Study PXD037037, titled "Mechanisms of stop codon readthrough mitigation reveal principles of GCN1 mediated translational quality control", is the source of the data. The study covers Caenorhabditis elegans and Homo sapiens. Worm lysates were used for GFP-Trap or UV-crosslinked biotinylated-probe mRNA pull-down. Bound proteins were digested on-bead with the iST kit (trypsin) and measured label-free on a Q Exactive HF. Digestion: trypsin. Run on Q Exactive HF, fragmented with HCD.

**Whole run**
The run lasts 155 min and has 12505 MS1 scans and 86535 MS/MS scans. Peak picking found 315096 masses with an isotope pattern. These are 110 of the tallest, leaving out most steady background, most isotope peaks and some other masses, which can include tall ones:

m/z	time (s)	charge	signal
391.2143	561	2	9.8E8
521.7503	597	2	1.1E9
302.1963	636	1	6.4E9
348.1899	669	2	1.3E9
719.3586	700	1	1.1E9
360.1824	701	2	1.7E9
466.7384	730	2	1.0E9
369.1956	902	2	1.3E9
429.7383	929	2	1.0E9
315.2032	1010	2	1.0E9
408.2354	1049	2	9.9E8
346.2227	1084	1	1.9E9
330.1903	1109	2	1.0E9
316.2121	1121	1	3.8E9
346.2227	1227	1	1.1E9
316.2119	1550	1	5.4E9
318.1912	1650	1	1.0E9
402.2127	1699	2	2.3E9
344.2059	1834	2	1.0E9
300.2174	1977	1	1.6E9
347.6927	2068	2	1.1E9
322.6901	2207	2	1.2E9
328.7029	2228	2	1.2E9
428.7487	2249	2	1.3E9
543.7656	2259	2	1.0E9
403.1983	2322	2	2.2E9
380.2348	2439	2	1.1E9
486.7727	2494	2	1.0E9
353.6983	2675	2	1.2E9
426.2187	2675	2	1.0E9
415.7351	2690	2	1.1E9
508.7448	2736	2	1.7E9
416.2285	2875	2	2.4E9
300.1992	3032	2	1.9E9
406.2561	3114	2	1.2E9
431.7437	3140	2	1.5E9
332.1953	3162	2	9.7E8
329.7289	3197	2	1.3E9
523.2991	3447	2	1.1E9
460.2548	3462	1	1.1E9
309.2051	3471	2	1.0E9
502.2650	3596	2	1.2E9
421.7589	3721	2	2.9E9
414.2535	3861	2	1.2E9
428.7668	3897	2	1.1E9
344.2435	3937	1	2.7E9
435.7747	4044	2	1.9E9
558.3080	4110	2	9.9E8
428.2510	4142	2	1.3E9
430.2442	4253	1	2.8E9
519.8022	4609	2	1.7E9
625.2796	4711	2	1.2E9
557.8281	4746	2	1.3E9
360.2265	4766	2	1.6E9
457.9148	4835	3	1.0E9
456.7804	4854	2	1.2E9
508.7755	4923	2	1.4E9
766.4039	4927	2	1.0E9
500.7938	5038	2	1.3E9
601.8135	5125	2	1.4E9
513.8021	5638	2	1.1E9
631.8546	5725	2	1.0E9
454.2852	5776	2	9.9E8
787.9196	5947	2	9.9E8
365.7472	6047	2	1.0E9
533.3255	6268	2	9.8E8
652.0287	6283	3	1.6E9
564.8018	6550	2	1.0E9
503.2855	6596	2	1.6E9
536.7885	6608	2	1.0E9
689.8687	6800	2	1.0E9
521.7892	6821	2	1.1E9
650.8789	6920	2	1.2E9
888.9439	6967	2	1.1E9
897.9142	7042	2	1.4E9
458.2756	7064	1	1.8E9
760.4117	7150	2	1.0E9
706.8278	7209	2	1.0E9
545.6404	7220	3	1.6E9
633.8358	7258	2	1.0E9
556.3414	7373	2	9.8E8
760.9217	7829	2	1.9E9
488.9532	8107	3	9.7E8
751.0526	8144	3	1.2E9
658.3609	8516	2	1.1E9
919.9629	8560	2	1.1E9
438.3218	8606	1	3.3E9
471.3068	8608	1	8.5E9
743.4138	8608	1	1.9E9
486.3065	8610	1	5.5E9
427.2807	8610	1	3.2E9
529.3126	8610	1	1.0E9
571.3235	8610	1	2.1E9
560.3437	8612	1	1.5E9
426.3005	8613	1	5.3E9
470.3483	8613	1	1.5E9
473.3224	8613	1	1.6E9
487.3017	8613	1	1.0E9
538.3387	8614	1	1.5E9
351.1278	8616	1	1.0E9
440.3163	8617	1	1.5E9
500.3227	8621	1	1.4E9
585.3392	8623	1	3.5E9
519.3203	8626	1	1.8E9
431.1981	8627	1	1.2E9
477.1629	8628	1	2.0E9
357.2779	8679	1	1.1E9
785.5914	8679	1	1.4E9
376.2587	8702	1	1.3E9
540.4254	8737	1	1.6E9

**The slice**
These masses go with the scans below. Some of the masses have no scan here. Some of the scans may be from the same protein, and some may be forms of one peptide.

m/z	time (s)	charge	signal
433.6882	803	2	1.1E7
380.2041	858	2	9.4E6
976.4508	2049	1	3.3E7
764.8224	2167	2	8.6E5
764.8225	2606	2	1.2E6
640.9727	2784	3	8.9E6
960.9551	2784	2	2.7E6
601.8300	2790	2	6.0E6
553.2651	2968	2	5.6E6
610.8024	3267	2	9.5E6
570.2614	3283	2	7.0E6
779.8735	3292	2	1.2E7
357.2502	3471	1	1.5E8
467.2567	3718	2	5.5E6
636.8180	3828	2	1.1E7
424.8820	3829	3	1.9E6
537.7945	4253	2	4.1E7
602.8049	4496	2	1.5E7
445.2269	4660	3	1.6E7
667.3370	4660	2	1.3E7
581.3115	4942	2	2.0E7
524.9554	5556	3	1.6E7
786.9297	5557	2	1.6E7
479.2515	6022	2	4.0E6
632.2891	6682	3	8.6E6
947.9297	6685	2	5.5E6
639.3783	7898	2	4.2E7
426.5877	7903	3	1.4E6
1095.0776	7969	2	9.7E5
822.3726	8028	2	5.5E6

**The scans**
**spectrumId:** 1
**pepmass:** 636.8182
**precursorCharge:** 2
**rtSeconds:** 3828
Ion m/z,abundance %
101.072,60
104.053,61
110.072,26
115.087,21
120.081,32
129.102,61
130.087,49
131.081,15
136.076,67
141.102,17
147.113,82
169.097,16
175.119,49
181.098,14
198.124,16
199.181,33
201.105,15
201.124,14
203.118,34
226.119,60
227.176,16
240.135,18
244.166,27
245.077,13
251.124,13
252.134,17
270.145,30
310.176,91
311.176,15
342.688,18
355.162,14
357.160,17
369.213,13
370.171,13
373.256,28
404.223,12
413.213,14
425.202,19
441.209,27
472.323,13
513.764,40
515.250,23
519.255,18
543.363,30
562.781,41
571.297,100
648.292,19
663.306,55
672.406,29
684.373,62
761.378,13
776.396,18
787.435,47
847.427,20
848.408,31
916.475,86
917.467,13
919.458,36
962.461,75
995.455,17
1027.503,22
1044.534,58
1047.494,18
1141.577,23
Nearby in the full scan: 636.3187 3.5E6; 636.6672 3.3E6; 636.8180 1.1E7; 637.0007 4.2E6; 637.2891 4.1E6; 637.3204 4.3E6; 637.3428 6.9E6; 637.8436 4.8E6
Best hit: MPQEDEAVVVR
How sure: 99%
Other candidates: nothing close
Source protein: Zygote defective protein 9 (zyg-9, G5EEM5)
Matched peaks:
* 101.072 = Q immonium
* 104.053 = M immonium
* 175.119 = y1
* 201.105 = a2
* 355.162 = internal PQE
* 357.160 = b3
* 373.256 = y3
* 472.323 = y4
* 513.764 = y9-H2O++
* 543.363 = y5
* 562.781 = y10-NH3++
* 571.297 = y10++
* 672.406 = y6
* 787.435 = y7
* 916.475 = y8
* 1027.503 = y9-NH3
* 1044.534 = y9
* 1141.577 = y10
Looks chimeric with: ILQASLEDTQR (2+, m/z 637.34): b2 227.176, y3 404.223, y4 519.255, y5 648.292, y6 761.378, y7 848.408

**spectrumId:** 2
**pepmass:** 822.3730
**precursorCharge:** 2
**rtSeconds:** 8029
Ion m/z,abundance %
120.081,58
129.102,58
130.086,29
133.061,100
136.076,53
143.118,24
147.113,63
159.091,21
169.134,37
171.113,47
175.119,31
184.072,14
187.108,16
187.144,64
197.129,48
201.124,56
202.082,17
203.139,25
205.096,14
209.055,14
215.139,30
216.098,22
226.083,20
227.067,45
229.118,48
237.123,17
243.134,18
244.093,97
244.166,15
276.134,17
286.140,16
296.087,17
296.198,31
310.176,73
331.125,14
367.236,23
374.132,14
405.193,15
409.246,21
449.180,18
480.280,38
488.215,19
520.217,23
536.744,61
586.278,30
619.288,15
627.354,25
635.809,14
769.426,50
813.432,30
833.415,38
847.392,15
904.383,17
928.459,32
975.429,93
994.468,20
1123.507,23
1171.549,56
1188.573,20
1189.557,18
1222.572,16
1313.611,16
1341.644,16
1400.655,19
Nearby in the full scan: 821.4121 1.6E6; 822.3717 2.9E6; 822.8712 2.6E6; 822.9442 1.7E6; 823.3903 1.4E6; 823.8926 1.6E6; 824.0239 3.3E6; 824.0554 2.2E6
Best hit: DQSGNDVDWFAVYK
How sure: 99%
Other candidates: nothing close
Source protein: Deoxyribonuclease-2 (nuc-1, Q17778)
Matched peaks:
* 120.081 = F immonium
* 129.102 = y1-H2O
* 130.086 = y1-NH3
* 136.076 = Y immonium
* 147.113 = y1
* 159.091 = W immonium
* 216.098 = a2
* 226.083 = b2-H2O
* 227.067 = b2-NH3
* 244.093 = b2
* 310.176 = y2
* 331.125 = b3
* 374.132 = internal SGND
* 405.193 = internal WFA
* 409.246 = y3
* 449.180 = internal DWF
* 480.280 = y4
* 520.217 = internal DWFA
* 627.354 = y5
* 813.432 = y6
* 928.459 = y7
* 1313.611 = y11
* 1400.655 = y12

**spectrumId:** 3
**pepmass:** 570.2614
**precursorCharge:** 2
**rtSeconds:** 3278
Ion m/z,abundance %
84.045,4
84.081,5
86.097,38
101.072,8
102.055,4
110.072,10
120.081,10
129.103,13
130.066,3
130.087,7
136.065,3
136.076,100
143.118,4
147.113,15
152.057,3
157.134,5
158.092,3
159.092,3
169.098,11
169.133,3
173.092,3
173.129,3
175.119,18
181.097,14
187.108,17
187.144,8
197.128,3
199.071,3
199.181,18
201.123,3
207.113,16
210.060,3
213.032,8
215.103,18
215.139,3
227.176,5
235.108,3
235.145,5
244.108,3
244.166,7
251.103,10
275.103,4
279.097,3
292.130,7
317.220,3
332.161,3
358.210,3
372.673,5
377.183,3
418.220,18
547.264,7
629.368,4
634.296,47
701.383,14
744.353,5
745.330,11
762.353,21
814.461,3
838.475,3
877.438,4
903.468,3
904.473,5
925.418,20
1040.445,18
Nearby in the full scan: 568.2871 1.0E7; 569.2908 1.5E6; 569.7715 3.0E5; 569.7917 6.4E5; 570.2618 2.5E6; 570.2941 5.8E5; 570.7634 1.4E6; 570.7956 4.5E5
Best hit: VDYQSEGWR
How sure: 99%
Other candidates: nothing close
Source protein: Non-muscle myosin heavy chain II (nmy-2, Q22869)
Matched peaks:
* 84.045 = E-H2O immonium
* 101.072 = Q immonium
* 102.055 = E immonium
* 136.076 = Y immonium
* 158.092 = y1-NH3
* 159.092 = W immonium
* 175.119 = y1
* 187.108 = a2
* 215.103 = b2
* 244.108 = internal GW
* 251.103 = internal DY-CO
* 279.097 = internal DY
* 292.130 = internal YQ
* 372.673 = y6-H2O++
* 418.220 = y3
* 547.264 = y4
* 634.296 = y5
* 745.330 = y6-NH3
* 762.353 = y6
* 925.418 = y7
* 1040.445 = y8

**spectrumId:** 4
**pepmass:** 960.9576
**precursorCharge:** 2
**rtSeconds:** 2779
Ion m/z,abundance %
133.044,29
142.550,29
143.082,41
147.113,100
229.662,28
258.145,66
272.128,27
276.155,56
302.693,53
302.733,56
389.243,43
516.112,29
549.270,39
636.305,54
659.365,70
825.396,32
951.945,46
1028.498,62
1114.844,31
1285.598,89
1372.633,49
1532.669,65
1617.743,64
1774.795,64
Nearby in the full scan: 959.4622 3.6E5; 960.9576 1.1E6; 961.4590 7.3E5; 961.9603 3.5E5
Best hit: AAETQLREEQESC(+57.02)LEK
How sure: 99%
Other candidates: nothing close
Source protein: Non-muscle myosin heavy chain II (nmy-2, Q22869)
Matched peaks:
* 133.044 = C(cam) immonium
* 143.082 = b2
* 147.113 = y1
* 258.145 = y2-H2O
* 272.128 = b3
* 276.155 = y2
* 389.243 = y3
* 549.270 = y4
* 636.305 = y5
* 825.396 = y13++
* 951.945 = parent-H2O++
* 1028.498 = b9
* 1285.598 = b11
* 1372.633 = b12
* 1532.669 = b13
* 1774.795 = b15

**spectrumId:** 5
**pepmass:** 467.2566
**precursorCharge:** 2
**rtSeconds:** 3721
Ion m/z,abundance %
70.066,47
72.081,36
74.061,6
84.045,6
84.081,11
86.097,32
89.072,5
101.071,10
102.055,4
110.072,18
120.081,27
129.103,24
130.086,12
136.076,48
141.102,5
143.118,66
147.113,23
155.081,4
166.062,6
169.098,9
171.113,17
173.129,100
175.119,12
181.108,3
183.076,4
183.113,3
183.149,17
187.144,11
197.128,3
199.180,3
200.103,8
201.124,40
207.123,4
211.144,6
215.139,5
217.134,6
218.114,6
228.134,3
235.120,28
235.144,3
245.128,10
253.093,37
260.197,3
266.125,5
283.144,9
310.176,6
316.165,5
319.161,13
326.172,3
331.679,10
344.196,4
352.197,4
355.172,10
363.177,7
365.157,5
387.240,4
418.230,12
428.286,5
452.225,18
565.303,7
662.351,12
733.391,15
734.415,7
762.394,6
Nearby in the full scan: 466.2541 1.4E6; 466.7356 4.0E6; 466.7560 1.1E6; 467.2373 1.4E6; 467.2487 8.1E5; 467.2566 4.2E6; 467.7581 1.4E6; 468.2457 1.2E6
Best hit: TVAPFVGDK
How sure: 99%
Other candidates: nothing close
Source protein: Zygote defective protein 9 (zyg-9, G5EEM5)
Matched peaks:
* 70.066 = P immonium
* 72.081 = V immonium
* 74.061 = a1
* 84.081 = K-NH3 immonium
* 120.081 = F immonium
* 129.103 = y1-H2O
* 130.086 = y1-NH3
* 141.102 = internal AP-CO
* 143.118 = internal VA-CO
* 147.113 = y1
* 169.098 = internal AP
* 171.113 = internal VA
* 173.129 = a2
* 183.113 = b2-H2O
* 201.124 = b2
* 217.134 = internal PF-CO
* 245.128 = internal PF
* 316.165 = internal APF
* 319.161 = y3
* 331.679 = y6++
* 344.196 = internal PFV
* 418.230 = y4
* 565.303 = y5
* 662.351 = y6
* 733.391 = y7

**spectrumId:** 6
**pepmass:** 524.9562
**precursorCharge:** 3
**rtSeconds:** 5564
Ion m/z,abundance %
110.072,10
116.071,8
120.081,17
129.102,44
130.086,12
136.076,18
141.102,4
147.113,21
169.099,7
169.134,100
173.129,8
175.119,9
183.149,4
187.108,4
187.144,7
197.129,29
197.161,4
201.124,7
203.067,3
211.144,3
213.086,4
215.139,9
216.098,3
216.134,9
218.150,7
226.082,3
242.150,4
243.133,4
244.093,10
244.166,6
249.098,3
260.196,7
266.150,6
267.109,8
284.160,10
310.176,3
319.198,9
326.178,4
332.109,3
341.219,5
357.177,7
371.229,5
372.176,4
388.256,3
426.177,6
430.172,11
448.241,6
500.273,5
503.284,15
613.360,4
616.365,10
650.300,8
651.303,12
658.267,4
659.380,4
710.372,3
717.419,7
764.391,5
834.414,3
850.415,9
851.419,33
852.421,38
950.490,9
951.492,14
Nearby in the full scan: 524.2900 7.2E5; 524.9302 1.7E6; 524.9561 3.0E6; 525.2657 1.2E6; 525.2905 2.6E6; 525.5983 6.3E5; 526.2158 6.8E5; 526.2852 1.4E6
Best hit: KIEELNETIDQLK
How sure: 90%
Other candidates: nothing close
Source protein: Non-muscle myosin heavy chain II (nmy-2, Q22869)
Matched peaks:
* 129.102 = y1-H2O
* 130.086 = y1-NH3
* 147.113 = y1
* 260.196 = y2
* 371.229 = b3
* 388.256 = y3
* 500.273 = b4
* 503.284 = y4
* 613.360 = b5
* 616.365 = y5
* 710.372 = b6-NH3
* 717.419 = y6

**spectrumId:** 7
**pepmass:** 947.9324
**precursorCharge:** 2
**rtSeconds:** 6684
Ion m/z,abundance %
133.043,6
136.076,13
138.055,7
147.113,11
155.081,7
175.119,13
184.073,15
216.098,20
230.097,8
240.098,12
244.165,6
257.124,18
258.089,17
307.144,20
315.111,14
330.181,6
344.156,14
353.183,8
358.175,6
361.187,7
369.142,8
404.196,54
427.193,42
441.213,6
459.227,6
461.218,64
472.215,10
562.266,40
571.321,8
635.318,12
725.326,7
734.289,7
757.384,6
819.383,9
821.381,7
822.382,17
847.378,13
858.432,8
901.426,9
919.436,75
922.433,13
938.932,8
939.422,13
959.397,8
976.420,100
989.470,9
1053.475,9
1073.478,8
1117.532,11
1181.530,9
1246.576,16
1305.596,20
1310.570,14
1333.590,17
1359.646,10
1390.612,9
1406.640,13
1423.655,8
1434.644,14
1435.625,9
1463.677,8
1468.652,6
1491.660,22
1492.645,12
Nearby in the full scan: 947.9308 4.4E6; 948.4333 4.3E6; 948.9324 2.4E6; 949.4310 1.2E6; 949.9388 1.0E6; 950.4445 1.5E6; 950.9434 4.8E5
Best hit: SQQQLEQMTADLAM(+15.99)ER
How sure: 90%
Other candidates: nothing close
Source protein: Non-muscle myosin heavy chain II (nmy-2, Q22869)
Matched peaks:
* 175.119 = y1
* 216.098 = b2
* 344.156 = b3
* 472.215 = b4
* 571.321 = y5-CH4SO
* 635.318 = y5
* 757.384 = y7-CH4SO
* 821.381 = y7
* 858.432 = y8-CH4SO
* 922.433 = y8
* 938.932 = parent-H2O++
* 939.422 = parent-NH3++
* 989.470 = y9-CH4SO
* 1053.475 = y9
* 1117.532 = y10-CH4SO
* 1181.530 = y10
* 1246.576 = y11-CH4SO
* 1310.570 = y11
* 1406.640 = y12-NH3
* 1423.655 = y12

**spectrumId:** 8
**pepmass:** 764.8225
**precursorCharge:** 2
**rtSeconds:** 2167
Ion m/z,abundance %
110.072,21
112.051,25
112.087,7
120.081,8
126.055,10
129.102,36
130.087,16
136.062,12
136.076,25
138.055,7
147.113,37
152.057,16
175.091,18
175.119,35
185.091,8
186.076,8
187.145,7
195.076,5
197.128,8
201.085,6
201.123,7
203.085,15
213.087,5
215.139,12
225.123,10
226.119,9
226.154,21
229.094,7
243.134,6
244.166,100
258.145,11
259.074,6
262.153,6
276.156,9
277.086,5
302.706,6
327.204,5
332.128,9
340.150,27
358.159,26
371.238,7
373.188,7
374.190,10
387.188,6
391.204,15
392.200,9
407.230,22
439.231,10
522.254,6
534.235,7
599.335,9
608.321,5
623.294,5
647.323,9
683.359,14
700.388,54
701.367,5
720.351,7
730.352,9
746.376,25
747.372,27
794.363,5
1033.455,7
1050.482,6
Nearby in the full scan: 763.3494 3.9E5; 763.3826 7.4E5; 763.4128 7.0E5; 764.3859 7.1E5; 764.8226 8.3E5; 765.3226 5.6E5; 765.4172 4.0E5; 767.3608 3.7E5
Best hit: MAEM(+15.99)QQM(+15.99)LEEEK
How sure: 99%
Other candidates: nothing close
Source protein: Non-muscle myosin heavy chain II (nmy-2, Q22869)
Matched peaks:
* 129.102 = y1-H2O
* 130.087 = y1-NH3
* 147.113 = y1
* 175.091 = a2
* 203.085 = b2
* 258.145 = y2-H2O
* 276.156 = y2
* 332.128 = b3
* 387.188 = y3-H2O
* 534.235 = y4
* 647.323 = y5
* 794.363 = y6
* 1033.455 = y8-NH3
* 1050.482 = y8

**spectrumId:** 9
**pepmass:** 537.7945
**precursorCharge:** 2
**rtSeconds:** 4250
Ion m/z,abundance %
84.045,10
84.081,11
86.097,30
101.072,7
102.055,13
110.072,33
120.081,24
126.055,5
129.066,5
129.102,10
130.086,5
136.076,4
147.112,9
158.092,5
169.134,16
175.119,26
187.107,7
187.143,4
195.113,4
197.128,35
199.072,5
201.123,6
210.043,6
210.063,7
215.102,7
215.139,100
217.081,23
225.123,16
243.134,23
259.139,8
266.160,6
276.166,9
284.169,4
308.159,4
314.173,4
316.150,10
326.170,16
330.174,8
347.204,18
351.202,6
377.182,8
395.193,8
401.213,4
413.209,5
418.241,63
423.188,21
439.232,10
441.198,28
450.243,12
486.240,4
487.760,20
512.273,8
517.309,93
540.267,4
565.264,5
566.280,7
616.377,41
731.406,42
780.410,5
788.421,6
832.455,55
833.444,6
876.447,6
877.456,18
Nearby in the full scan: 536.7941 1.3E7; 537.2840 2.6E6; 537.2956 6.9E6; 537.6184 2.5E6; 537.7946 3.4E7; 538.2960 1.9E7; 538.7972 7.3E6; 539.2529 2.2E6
Best hit: ELTDVVAATR
How sure: 99%
Other candidates: nothing close
Source protein: Non-muscle myosin heavy chain II (nmy-2, Q22869)
Matched peaks:
* 84.045 = E-H2O immonium
* 86.097 = L/I immonium
* 102.055 = a1
* 158.092 = y1-NH3
* 175.119 = y1
* 187.107 = internal DV-CO
* 199.072 = internal TD-H2O
* 215.102 = internal DV
* 215.139 = a2
* 217.081 = internal TD
* 225.123 = b2-H2O
* 243.134 = b2
* 259.139 = y2-NH3
* 276.166 = y2
* 314.173 = internal DVV
* 316.150 = internal TDV
* 326.170 = b3-H2O
* 330.174 = y3-NH3
* 347.204 = y3
* 401.213 = y4-NH3
* 418.241 = y4
* 441.198 = b4-H2O
* 517.309 = y5
* 540.267 = b5-H2O
* 616.377 = y6
* 731.406 = y7
* 832.455 = y8

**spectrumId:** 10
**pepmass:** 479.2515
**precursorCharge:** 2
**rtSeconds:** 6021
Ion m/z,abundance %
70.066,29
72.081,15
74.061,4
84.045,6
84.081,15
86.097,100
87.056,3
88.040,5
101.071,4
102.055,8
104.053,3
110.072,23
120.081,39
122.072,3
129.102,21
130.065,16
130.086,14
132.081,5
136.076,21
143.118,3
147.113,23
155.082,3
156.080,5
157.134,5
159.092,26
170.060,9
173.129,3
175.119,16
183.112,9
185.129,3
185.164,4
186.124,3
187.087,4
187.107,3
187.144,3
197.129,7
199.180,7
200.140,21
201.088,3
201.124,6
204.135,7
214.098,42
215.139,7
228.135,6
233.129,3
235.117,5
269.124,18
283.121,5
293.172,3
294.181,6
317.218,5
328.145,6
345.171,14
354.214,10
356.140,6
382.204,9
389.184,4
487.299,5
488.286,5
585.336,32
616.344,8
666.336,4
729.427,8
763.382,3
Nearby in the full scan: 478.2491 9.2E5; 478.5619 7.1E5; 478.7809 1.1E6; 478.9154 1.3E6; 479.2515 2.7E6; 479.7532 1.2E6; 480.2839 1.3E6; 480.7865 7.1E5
Best hit: WWPGNLGK
How sure: 99%
Other candidates: nothing close
Source protein: Acyl-coenzyme A oxidase acox-1.1 (acox-1.1, O62140)
Matched peaks:
* 70.066 = P immonium
* 84.081 = K-NH3 immonium
* 86.097 = L/I immonium
* 87.056 = N immonium
* 129.102 = y1-H2O
* 130.086 = y1-NH3
* 147.113 = y1
* 159.092 = W immonium
* 186.124 = y2-H2O
* 187.107 = y2-NH3
* 204.135 = y2
* 269.124 = internal PGN
* 293.172 = y6++
* 317.218 = y3
* 345.171 = a2
* 488.286 = y5
* 585.336 = y6

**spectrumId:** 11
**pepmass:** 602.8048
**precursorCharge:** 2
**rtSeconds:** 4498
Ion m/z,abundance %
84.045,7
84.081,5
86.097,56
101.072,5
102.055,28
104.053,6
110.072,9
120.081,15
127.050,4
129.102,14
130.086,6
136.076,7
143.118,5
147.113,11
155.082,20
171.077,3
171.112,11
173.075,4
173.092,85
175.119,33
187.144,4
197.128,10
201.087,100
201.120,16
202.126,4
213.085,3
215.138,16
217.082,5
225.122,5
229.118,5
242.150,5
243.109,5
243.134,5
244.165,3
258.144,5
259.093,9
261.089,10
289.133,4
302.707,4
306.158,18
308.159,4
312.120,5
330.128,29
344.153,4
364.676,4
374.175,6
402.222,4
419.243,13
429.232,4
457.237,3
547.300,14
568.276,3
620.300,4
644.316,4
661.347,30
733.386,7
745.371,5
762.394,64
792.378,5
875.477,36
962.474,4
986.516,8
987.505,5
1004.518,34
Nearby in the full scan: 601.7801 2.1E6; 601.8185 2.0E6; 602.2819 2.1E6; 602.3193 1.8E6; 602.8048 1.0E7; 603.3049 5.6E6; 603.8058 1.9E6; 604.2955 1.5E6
Best hit: AEELTNQLMR
How sure: 99%
Other candidates: nothing close
Source protein: Non-muscle myosin heavy chain II (nmy-2, Q22869)
Matched peaks:
* 84.045 = E-H2O immonium
* 86.097 = L/I immonium
* 101.072 = Q immonium
* 102.055 = E immonium
* 104.053 = M immonium
* 173.092 = a2
* 175.119 = y1
* 187.144 = internal LT-CO
* 197.128 = internal LT-H2O
* 201.087 = b2
* 215.138 = internal LT
* 225.122 = internal EL-H2O
* 242.150 = internal QL
* 243.109 = internal NQ
* 243.134 = internal EL
* 259.093 = internal EE
* 289.133 = y2-NH3
* 306.158 = y2
* 312.120 = b3-H2O
* 330.128 = b3
* 402.222 = y3-NH3
* 419.243 = y3
* 429.232 = y7-H2O++
* 457.237 = internal LTNQ
* 547.300 = y4
* 644.316 = y5-NH3
* 661.347 = y5
* 745.371 = y6-NH3
* 762.394 = y6
* 875.477 = y7
* 986.516 = y8-H2O
* 987.505 = y8-NH3
* 1004.518 = y8

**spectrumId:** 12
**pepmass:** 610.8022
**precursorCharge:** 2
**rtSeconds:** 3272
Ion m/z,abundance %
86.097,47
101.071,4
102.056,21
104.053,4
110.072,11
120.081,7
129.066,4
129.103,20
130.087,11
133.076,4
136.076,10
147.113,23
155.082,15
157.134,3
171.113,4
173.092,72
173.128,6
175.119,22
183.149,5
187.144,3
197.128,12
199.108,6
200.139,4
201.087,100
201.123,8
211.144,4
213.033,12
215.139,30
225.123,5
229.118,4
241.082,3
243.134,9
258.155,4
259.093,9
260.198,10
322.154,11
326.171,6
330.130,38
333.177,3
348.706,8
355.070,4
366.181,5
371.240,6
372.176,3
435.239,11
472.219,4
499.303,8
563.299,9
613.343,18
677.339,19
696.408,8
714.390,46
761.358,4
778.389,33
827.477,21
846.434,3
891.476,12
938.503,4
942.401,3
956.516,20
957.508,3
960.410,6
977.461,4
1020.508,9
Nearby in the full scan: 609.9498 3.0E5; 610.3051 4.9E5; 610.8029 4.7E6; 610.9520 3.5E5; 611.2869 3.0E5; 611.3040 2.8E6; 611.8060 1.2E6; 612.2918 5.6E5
Against scan 11, this peptide measures about 15.99 Da heavier. The peaks in common include that scan's b2, b3 and y1. Moved by the same mass: scan 11's y2 to 322.154, y3 to 435.239, y4 to 563.299, y5 to 677.339, y6 to 778.389.
Best hit: AEELTNQLM(+15.99)R
How sure: 99%
Other candidates: nothing close
Source protein: Non-muscle myosin heavy chain II (nmy-2, Q22869)
Matched peaks:
* 86.097 = L/I immonium
* 101.071 = Q immonium
* 102.056 = E immonium
* 104.053 = M immonium
* 173.092 = a2
* 175.119 = y1
* 187.144 = internal LT-CO
* 197.128 = internal LT-H2O
* 201.087 = b2
* 215.139 = internal LT
* 225.123 = internal EL-H2O
* 241.082 = internal EE-H2O
* 243.134 = internal EL
* 258.155 = y2-CH4SO
* 259.093 = internal EE
* 322.154 = y2
* 330.130 = b3
* 371.240 = y3-CH4SO
* 372.176 = internal EEL
* 435.239 = y3
* 563.299 = y4
* 613.343 = y5-CH4SO
* 677.339 = y5
* 714.390 = y6-CH4SO
* 761.358 = y6-NH3
* 778.389 = y6
* 827.477 = y7-CH4SO
* 891.476 = y7
* 956.516 = y8-CH4SO
* 1020.508 = y8

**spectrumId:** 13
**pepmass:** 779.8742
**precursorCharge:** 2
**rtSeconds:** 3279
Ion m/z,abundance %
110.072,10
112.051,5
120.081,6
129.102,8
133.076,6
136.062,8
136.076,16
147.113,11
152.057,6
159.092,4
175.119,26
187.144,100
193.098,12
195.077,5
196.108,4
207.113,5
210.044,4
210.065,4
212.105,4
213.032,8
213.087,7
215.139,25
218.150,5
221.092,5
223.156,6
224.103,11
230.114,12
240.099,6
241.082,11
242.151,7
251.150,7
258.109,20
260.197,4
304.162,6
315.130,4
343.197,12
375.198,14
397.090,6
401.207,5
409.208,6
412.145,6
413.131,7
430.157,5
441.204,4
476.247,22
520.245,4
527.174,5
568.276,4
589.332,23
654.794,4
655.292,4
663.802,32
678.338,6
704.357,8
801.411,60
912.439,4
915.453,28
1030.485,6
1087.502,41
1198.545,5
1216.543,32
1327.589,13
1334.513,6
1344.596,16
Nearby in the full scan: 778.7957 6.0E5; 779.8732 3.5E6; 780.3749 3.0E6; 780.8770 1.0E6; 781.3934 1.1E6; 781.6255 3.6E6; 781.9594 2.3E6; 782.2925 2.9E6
Best hit: TIQEGDNPDLTAER
How sure: 99%
Other candidates: nothing close
Source protein: Acyl-coenzyme A oxidase acox-1.1 (acox-1.1, O62140)
Matched peaks:
* 175.119 = y1
* 187.144 = a2
* 212.105 = internal NP
* 213.087 = internal PD
* 215.139 = b2
* 230.114 = internal QE-CO
* 240.099 = internal QE-H2O
* 242.151 = internal IQ
* 258.109 = internal QE
* 304.162 = y2
* 315.130 = internal QEG
* 343.197 = b3
* 375.198 = y3
* 401.207 = y7++
* 430.157 = internal QEGD
* 476.247 = y4
* 589.332 = y5
* 663.802 = y12-H2O++
* 704.357 = y6
* 801.411 = y7
* 915.453 = y8
* 1030.485 = y9
* 1087.502 = y10
* 1198.545 = y11-H2O
* 1216.543 = y11
* 1344.596 = y12

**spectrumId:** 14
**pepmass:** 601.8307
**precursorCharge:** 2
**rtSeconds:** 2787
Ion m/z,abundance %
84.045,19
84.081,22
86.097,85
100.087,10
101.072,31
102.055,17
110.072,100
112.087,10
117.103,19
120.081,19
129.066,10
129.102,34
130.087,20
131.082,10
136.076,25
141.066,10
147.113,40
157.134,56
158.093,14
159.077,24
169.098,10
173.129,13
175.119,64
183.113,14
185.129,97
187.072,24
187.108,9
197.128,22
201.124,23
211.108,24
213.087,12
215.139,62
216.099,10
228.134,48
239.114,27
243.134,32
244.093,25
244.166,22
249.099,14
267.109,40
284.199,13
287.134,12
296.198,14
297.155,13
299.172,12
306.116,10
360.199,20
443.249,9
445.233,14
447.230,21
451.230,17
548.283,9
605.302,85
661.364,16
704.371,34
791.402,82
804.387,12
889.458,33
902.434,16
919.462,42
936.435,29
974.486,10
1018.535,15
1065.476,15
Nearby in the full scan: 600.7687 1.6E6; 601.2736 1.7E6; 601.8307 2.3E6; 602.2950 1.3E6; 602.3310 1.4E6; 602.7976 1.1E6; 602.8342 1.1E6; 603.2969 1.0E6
Best hit: ALVQSVGTGASGR
How sure: 99%
Other candidates: nothing close
Source protein: Histone H1.3 (hil-3, Q19743)
Matched peaks:
* 84.045 = Q-NH3 immonium
* 86.097 = L/I immonium
* 101.072 = Q immonium
* 112.087 = R-NH3 immonium
* 157.134 = a2
* 158.093 = y1-NH3
* 175.119 = y1
* 185.129 = b2
* 216.099 = internal GTG
* 284.199 = b3
* 287.134 = internal GTGA
* 447.230 = y5
* 451.230 = y10-H2O++
* 548.283 = y6
* 605.302 = y7
* 704.371 = y8
* 791.402 = y9
* 902.434 = y10-NH3
* 919.462 = y10
* 1018.535 = y11

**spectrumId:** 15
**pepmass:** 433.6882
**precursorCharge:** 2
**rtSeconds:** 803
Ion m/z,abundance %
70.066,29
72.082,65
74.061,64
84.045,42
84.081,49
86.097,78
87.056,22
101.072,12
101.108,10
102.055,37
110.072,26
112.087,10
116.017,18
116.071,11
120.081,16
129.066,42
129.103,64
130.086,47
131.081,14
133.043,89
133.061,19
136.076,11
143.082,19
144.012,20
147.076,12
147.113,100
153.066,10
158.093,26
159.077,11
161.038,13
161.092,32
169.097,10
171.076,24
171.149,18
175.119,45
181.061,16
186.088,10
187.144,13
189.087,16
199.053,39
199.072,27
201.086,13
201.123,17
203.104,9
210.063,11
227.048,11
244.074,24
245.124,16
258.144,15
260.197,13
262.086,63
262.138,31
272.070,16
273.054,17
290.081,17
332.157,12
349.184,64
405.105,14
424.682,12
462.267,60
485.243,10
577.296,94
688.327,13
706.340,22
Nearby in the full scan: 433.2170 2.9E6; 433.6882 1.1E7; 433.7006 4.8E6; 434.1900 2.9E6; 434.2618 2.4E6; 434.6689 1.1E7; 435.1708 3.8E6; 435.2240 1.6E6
Best hit: C(+57.02)EDLSSR
How sure: 99%
Other candidates: nothing close
Source protein: Non-muscle myosin heavy chain II (nmy-2, Q22869)
Matched peaks:
* 84.045 = E-H2O immonium
* 86.097 = L/I immonium
* 102.055 = E immonium
* 112.087 = R-NH3 immonium
* 133.043 = a1
* 158.093 = y1-NH3
* 175.119 = y1
* 245.124 = y2-NH3
* 262.086 = a2
* 272.070 = b2-H2O
* 290.081 = b2
* 332.157 = y3-NH3
* 349.184 = y3
* 405.105 = b3
* 424.682 = parent-H2O++
* 462.267 = y4
* 577.296 = y5
* 688.327 = y6-H2O
* 706.340 = y6

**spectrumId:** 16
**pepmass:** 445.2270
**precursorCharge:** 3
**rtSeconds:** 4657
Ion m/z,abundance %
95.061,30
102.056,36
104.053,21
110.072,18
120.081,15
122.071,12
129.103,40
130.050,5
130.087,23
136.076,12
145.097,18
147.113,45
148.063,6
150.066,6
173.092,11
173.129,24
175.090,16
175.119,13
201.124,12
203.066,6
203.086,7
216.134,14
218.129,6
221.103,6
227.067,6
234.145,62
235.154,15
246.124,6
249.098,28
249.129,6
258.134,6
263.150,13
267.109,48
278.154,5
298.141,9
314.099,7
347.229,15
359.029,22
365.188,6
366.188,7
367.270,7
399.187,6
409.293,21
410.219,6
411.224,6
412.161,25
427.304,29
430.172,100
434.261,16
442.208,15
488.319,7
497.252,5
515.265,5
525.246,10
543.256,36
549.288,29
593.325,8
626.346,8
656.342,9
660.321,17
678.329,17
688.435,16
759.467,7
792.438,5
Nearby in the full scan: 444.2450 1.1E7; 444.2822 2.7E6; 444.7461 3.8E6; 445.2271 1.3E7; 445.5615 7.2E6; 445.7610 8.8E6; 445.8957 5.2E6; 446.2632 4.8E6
Best hit: EHYLLEDSLSK
How sure: 99%
Other candidates: nothing close
Source protein: Non-muscle myosin heavy chain II (nmy-2, Q22869)
Matched peaks:
* 102.056 = a1
* 110.072 = H immonium
* 129.103 = y1-H2O
* 130.087 = y1-NH3
* 136.076 = Y immonium
* 147.113 = y1
* 173.129 = internal SL-CO
* 201.124 = internal SL
* 203.066 = internal DS
* 216.134 = y2-H2O
* 234.145 = y2
* 249.098 = b2-H2O
* 267.109 = b2
* 347.229 = y3
* 412.161 = b3-H2O
* 430.172 = b3
* 434.261 = y4
* 515.265 = a4
* 525.246 = b4-H2O
* 543.256 = b4
* 549.288 = y5
* 656.342 = b5
* 660.321 = y6-H2O
* 678.329 = y6

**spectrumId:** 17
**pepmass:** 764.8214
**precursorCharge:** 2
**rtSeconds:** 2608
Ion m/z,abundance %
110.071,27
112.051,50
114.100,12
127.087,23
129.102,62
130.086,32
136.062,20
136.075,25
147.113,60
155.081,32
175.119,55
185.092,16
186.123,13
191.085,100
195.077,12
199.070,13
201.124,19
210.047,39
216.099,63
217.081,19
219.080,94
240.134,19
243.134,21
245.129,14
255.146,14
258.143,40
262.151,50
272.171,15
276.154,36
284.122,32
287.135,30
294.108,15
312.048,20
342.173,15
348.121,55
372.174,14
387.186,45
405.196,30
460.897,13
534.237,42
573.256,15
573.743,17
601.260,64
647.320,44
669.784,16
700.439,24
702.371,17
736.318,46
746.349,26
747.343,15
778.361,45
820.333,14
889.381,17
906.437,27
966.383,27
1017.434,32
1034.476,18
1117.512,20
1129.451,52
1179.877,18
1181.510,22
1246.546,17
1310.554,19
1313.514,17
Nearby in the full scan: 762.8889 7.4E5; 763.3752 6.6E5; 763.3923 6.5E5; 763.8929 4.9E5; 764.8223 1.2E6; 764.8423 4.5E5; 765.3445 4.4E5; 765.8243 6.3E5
The same precursor as scan 8, but 7 min later. A modification may sit on another residue here, which would move the fragments between the two sites. Recurring here: scan 8's y1, y2, y4 and y5.
Best hit: M(+15.99)AEM(+15.99)QQMLEEEK
How sure: 99%
Other candidates: nothing close
Source protein: Non-muscle myosin heavy chain II (nmy-2, Q22869)
Matched peaks:
* 129.102 = y1-H2O
* 130.086 = y1-NH3
* 147.113 = y1
* 155.081 = b2-CH4SO
* 191.085 = a2
* 219.080 = b2
* 258.143 = y2-H2O
* 276.154 = y2
* 284.122 = b3-CH4SO
* 348.121 = b3
* 372.174 = internal LEE
* 387.186 = y3-H2O
* 405.196 = y3
* 534.237 = y4
* 647.320 = y5
* 778.361 = y6
* 1034.476 = y8
* 1117.512 = y9-CH4SO
* 1181.510 = y9
* 1310.554 = y10

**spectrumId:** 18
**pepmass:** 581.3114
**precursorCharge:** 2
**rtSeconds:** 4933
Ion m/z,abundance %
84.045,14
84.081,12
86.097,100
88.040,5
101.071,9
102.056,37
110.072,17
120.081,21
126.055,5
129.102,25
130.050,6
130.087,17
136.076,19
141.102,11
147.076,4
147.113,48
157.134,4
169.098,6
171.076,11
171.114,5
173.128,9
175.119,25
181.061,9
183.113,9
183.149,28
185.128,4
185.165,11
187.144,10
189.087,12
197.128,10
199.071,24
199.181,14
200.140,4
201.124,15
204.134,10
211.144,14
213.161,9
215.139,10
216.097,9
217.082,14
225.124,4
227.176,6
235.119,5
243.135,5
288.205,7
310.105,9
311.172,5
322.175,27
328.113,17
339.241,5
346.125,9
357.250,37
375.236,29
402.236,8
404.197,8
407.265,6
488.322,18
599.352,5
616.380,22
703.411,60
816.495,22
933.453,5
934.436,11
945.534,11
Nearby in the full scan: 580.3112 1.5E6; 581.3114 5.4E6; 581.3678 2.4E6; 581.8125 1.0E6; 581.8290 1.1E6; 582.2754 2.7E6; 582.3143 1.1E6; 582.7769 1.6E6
Best hit: ESELSQISIR
How sure: 99%
Other candidates: nothing close
Source protein: Non-muscle myosin heavy chain II (nmy-2, Q22869)
Matched peaks:
* 84.045 = E-H2O immonium
* 86.097 = L/I immonium
* 101.071 = Q immonium
* 102.056 = a1
* 173.128 = internal LS-CO
* 175.119 = y1
* 183.113 = internal LS-H2O
* 189.087 = a2
* 199.071 = b2-H2O
* 201.124 = internal LS
* 215.139 = internal EL-CO
* 216.097 = internal SQ
* 217.082 = b2
* 225.124 = internal EL-H2O
* 243.135 = internal EL
* 288.205 = y2
* 328.113 = b3-H2O
* 346.125 = b3
* 375.236 = y3
* 488.322 = y4
* 599.352 = y5-NH3
* 616.380 = y5
* 703.411 = y6
* 816.495 = y7
* 945.534 = y8

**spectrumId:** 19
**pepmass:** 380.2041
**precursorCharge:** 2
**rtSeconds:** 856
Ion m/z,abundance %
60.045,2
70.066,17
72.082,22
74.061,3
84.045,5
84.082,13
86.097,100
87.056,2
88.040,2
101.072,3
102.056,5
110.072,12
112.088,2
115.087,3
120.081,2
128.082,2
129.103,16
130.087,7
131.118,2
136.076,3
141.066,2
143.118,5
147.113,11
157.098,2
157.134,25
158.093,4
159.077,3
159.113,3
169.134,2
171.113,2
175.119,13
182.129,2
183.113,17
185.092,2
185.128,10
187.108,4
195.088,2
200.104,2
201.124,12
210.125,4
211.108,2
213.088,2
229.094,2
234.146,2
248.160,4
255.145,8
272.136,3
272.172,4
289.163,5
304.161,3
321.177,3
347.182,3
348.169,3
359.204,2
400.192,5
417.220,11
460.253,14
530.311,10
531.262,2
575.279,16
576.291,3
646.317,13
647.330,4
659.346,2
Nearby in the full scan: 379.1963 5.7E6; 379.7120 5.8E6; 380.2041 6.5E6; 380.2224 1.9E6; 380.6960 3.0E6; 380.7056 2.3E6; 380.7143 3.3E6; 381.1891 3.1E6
Best hit: LADTSPR
How sure: 95%
Other candidates: nothing close
Source protein: Zygote defective protein 9 (zyg-9, G5EEM5)
Matched peaks:
* 60.045 = S immonium
* 70.066 = P immonium
* 74.061 = T immonium
* 86.097 = L/I immonium
* 88.040 = D immonium
* 112.088 = R-NH3 immonium
* 157.098 = internal SP-CO
* 157.134 = a2
* 158.093 = y1-NH3
* 175.119 = y1
* 185.092 = internal SP
* 185.128 = b2
* 255.145 = y2-NH3
* 272.172 = y2
* 359.204 = y3
* 460.253 = y4
* 575.279 = y5
* 646.317 = y6

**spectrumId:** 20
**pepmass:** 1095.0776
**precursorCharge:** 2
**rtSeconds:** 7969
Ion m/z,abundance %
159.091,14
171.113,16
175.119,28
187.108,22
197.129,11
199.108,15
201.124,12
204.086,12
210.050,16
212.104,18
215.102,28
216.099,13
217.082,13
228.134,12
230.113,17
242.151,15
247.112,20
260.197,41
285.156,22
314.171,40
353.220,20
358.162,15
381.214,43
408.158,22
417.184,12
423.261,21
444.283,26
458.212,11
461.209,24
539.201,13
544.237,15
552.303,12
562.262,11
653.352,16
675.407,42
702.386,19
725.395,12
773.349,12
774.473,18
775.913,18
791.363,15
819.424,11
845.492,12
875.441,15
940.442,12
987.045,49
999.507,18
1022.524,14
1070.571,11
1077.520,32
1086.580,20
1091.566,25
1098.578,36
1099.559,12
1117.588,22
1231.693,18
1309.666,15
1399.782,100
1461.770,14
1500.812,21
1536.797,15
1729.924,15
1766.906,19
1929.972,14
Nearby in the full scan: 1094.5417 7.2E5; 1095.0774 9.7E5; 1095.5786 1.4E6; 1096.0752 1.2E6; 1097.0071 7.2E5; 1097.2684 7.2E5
Best hit: SEPTSLIDRVPNGGITEYIK
How sure: 90%
Other candidates: nothing close
Source protein: Acyl-coenzyme A oxidase acox-1.1 (acox-1.1, O62140)
Matched peaks:
* 217.082 = b2
* 228.134 = internal GGI
* 260.197 = y2
* 423.261 = y3
* 552.303 = y4
* 653.352 = y5
* 819.424 = b16++
* 875.441 = b17-NH3++
* 987.045 = y18++
* 999.507 = b9
* 1086.580 = parent-NH3++
* 1091.566 = y10
* 1098.578 = b10
* 1309.666 = b12
* 1461.770 = y13
* 1536.797 = b15
* 1766.906 = b17
* 1929.972 = b18

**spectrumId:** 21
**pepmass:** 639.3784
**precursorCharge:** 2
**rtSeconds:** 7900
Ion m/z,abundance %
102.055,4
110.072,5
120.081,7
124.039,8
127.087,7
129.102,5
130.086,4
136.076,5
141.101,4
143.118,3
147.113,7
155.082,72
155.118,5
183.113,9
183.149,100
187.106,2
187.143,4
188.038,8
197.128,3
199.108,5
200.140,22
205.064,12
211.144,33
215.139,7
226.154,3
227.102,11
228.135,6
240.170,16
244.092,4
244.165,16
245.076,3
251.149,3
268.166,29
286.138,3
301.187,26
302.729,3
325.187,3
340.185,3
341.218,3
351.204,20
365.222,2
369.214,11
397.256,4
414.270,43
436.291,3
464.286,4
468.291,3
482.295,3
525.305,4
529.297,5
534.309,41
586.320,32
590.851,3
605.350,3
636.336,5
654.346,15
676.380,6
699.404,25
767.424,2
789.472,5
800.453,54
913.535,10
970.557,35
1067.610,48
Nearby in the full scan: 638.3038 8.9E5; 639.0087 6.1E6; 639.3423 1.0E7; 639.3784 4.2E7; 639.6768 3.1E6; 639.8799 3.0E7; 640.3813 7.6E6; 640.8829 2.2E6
Best hit: PLPGITIGDIGPK
How sure: 99%
Other candidates: nothing close
Source protein: Acyl-coenzyme A oxidase acox-1.1 (acox-1.1, O62140)
Matched peaks:
* 127.087 = internal PG-CO
* 129.102 = y1-H2O
* 130.086 = y1-NH3
* 147.113 = y1
* 155.082 = internal PG
* 183.149 = a2
* 187.143 = internal IT-CO
* 197.128 = internal IT-H2O
* 211.144 = b2
* 215.139 = internal IT
* 226.154 = y2-H2O
* 244.165 = y2
* 268.166 = internal LPG
* 286.138 = internal IGD
* 301.187 = y3
* 365.222 = b4
* 369.214 = internal PGIT
* 414.270 = y4
* 482.295 = internal PGITI
* 525.305 = y11-H2O++
* 529.297 = y5
* 534.309 = y11++
* 586.320 = y6
* 590.851 = y12++
* 699.404 = y7
* 800.453 = y8
* 913.535 = y9
* 970.557 = y10
* 1067.610 = y11

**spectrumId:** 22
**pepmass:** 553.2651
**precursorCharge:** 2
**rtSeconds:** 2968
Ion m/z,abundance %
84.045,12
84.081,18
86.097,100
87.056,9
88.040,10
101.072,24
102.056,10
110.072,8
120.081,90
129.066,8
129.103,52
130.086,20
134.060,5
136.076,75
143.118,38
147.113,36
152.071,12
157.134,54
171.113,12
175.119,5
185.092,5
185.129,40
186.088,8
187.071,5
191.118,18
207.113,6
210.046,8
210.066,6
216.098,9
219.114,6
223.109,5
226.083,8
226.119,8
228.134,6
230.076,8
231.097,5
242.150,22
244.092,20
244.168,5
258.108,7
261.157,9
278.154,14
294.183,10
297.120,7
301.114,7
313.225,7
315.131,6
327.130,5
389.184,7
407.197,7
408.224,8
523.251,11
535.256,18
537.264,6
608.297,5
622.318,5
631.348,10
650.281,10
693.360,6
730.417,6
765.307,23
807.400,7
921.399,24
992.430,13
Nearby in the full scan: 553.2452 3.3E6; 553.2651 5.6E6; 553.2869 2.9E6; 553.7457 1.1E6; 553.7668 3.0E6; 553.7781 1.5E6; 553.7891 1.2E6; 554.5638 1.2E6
Best hit: LAGVDDGAEMK
How sure: 99%
Other candidates: nothing close
Source protein: Non-muscle myosin heavy chain II (nmy-2, Q22869)
Matched peaks:
* 84.045 = E-H2O immonium
* 84.081 = K-NH3 immonium
* 86.097 = L/I immonium
* 88.040 = D immonium
* 102.056 = E immonium
* 129.103 = y1-H2O
* 130.086 = y1-NH3
* 147.113 = y1
* 157.134 = a2
* 185.129 = b2
* 228.134 = internal AGV
* 242.150 = b3
* 244.092 = internal DGA
* 258.108 = internal GAE
* 278.154 = y2
* 389.184 = y3-H2O
* 407.197 = y3
* 535.256 = y5
* 650.281 = y6
* 765.307 = y7
* 921.399 = y9
* 992.430 = y10

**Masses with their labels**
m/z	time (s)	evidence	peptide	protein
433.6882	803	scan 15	C(+57.02)EDLSSR	nmy-2
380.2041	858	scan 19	LADTSPR	zyg-9
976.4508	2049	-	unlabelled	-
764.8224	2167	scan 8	MAEM(+15.99)QQM(+15.99)LEEEK	nmy-2
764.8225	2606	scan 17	M(+15.99)AEM(+15.99)QQMLEEEK	nmy-2
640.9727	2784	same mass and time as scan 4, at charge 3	AAETQLREEQESC(+57.02)LEK	nmy-2
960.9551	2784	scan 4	AAETQLREEQESC(+57.02)LEK	nmy-2
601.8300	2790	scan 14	ALVQSVGTGASGR	hil-3
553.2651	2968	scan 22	LAGVDDGAEMK	nmy-2
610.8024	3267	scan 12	AEELTNQLM(+15.99)R	nmy-2
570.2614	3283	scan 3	VDYQSEGWR	nmy-2
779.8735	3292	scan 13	TIQEGDNPDLTAER	acox-1.1
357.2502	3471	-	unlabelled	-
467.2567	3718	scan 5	TVAPFVGDK	zyg-9
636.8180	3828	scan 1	MPQEDEAVVVR	zyg-9
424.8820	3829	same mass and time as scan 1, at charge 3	MPQEDEAVVVR	zyg-9
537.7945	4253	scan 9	ELTDVVAATR	nmy-2
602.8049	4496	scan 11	AEELTNQLMR	nmy-2
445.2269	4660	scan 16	EHYLLEDSLSK	nmy-2
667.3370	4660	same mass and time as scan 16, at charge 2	EHYLLEDSLSK	nmy-2
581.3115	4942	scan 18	ESELSQISIR	nmy-2
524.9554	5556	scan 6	KIEELNETIDQLK	nmy-2
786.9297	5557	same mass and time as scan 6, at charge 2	KIEELNETIDQLK	nmy-2
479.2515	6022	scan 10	WWPGNLGK	acox-1.1
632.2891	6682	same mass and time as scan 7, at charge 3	SQQQLEQMTADLAM(+15.99)ER	nmy-2
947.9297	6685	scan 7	SQQQLEQMTADLAM(+15.99)ER	nmy-2
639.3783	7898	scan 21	PLPGITIGDIGPK	acox-1.1
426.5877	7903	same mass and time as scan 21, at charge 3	PLPGITIGDIGPK	acox-1.1
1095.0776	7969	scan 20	SEPTSLIDRVPNGGITEYIK	acox-1.1
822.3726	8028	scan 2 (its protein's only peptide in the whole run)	DQSGNDVDWFAVYK	nuc-1 (rests on one peptide)

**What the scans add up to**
- Scans 1, 5 and 19: 3 peptides of Zygote defective protein 9 (zyg-9, G5EEM5). These scans cover residues 674-680, 812-820 and 1254-1264 of its 1415 residues.
- Scans 3, 4, 6, 7, 8, 9, 11, 12, 15, 16, 17, 18 and 22: 11 peptides of Non-muscle myosin heavy chain II (nmy-2, Q22869). These scans cover residues 308-318, 329-339, 593-601, 1018-1024, 1069-1084, 1088-1097, 1099-1108, 1214-1226, 1443-1452, 1769-1784 and 1858-1869 of its 2003 residues.
- Scans 10, 13, 20 and 21: 4 peptides of Acyl-coenzyme A oxidase acox-1.1 (acox-1.1, O62140). These scans cover residues 7-20, 188-195, 230-242 and 474-493 of its 674 residues.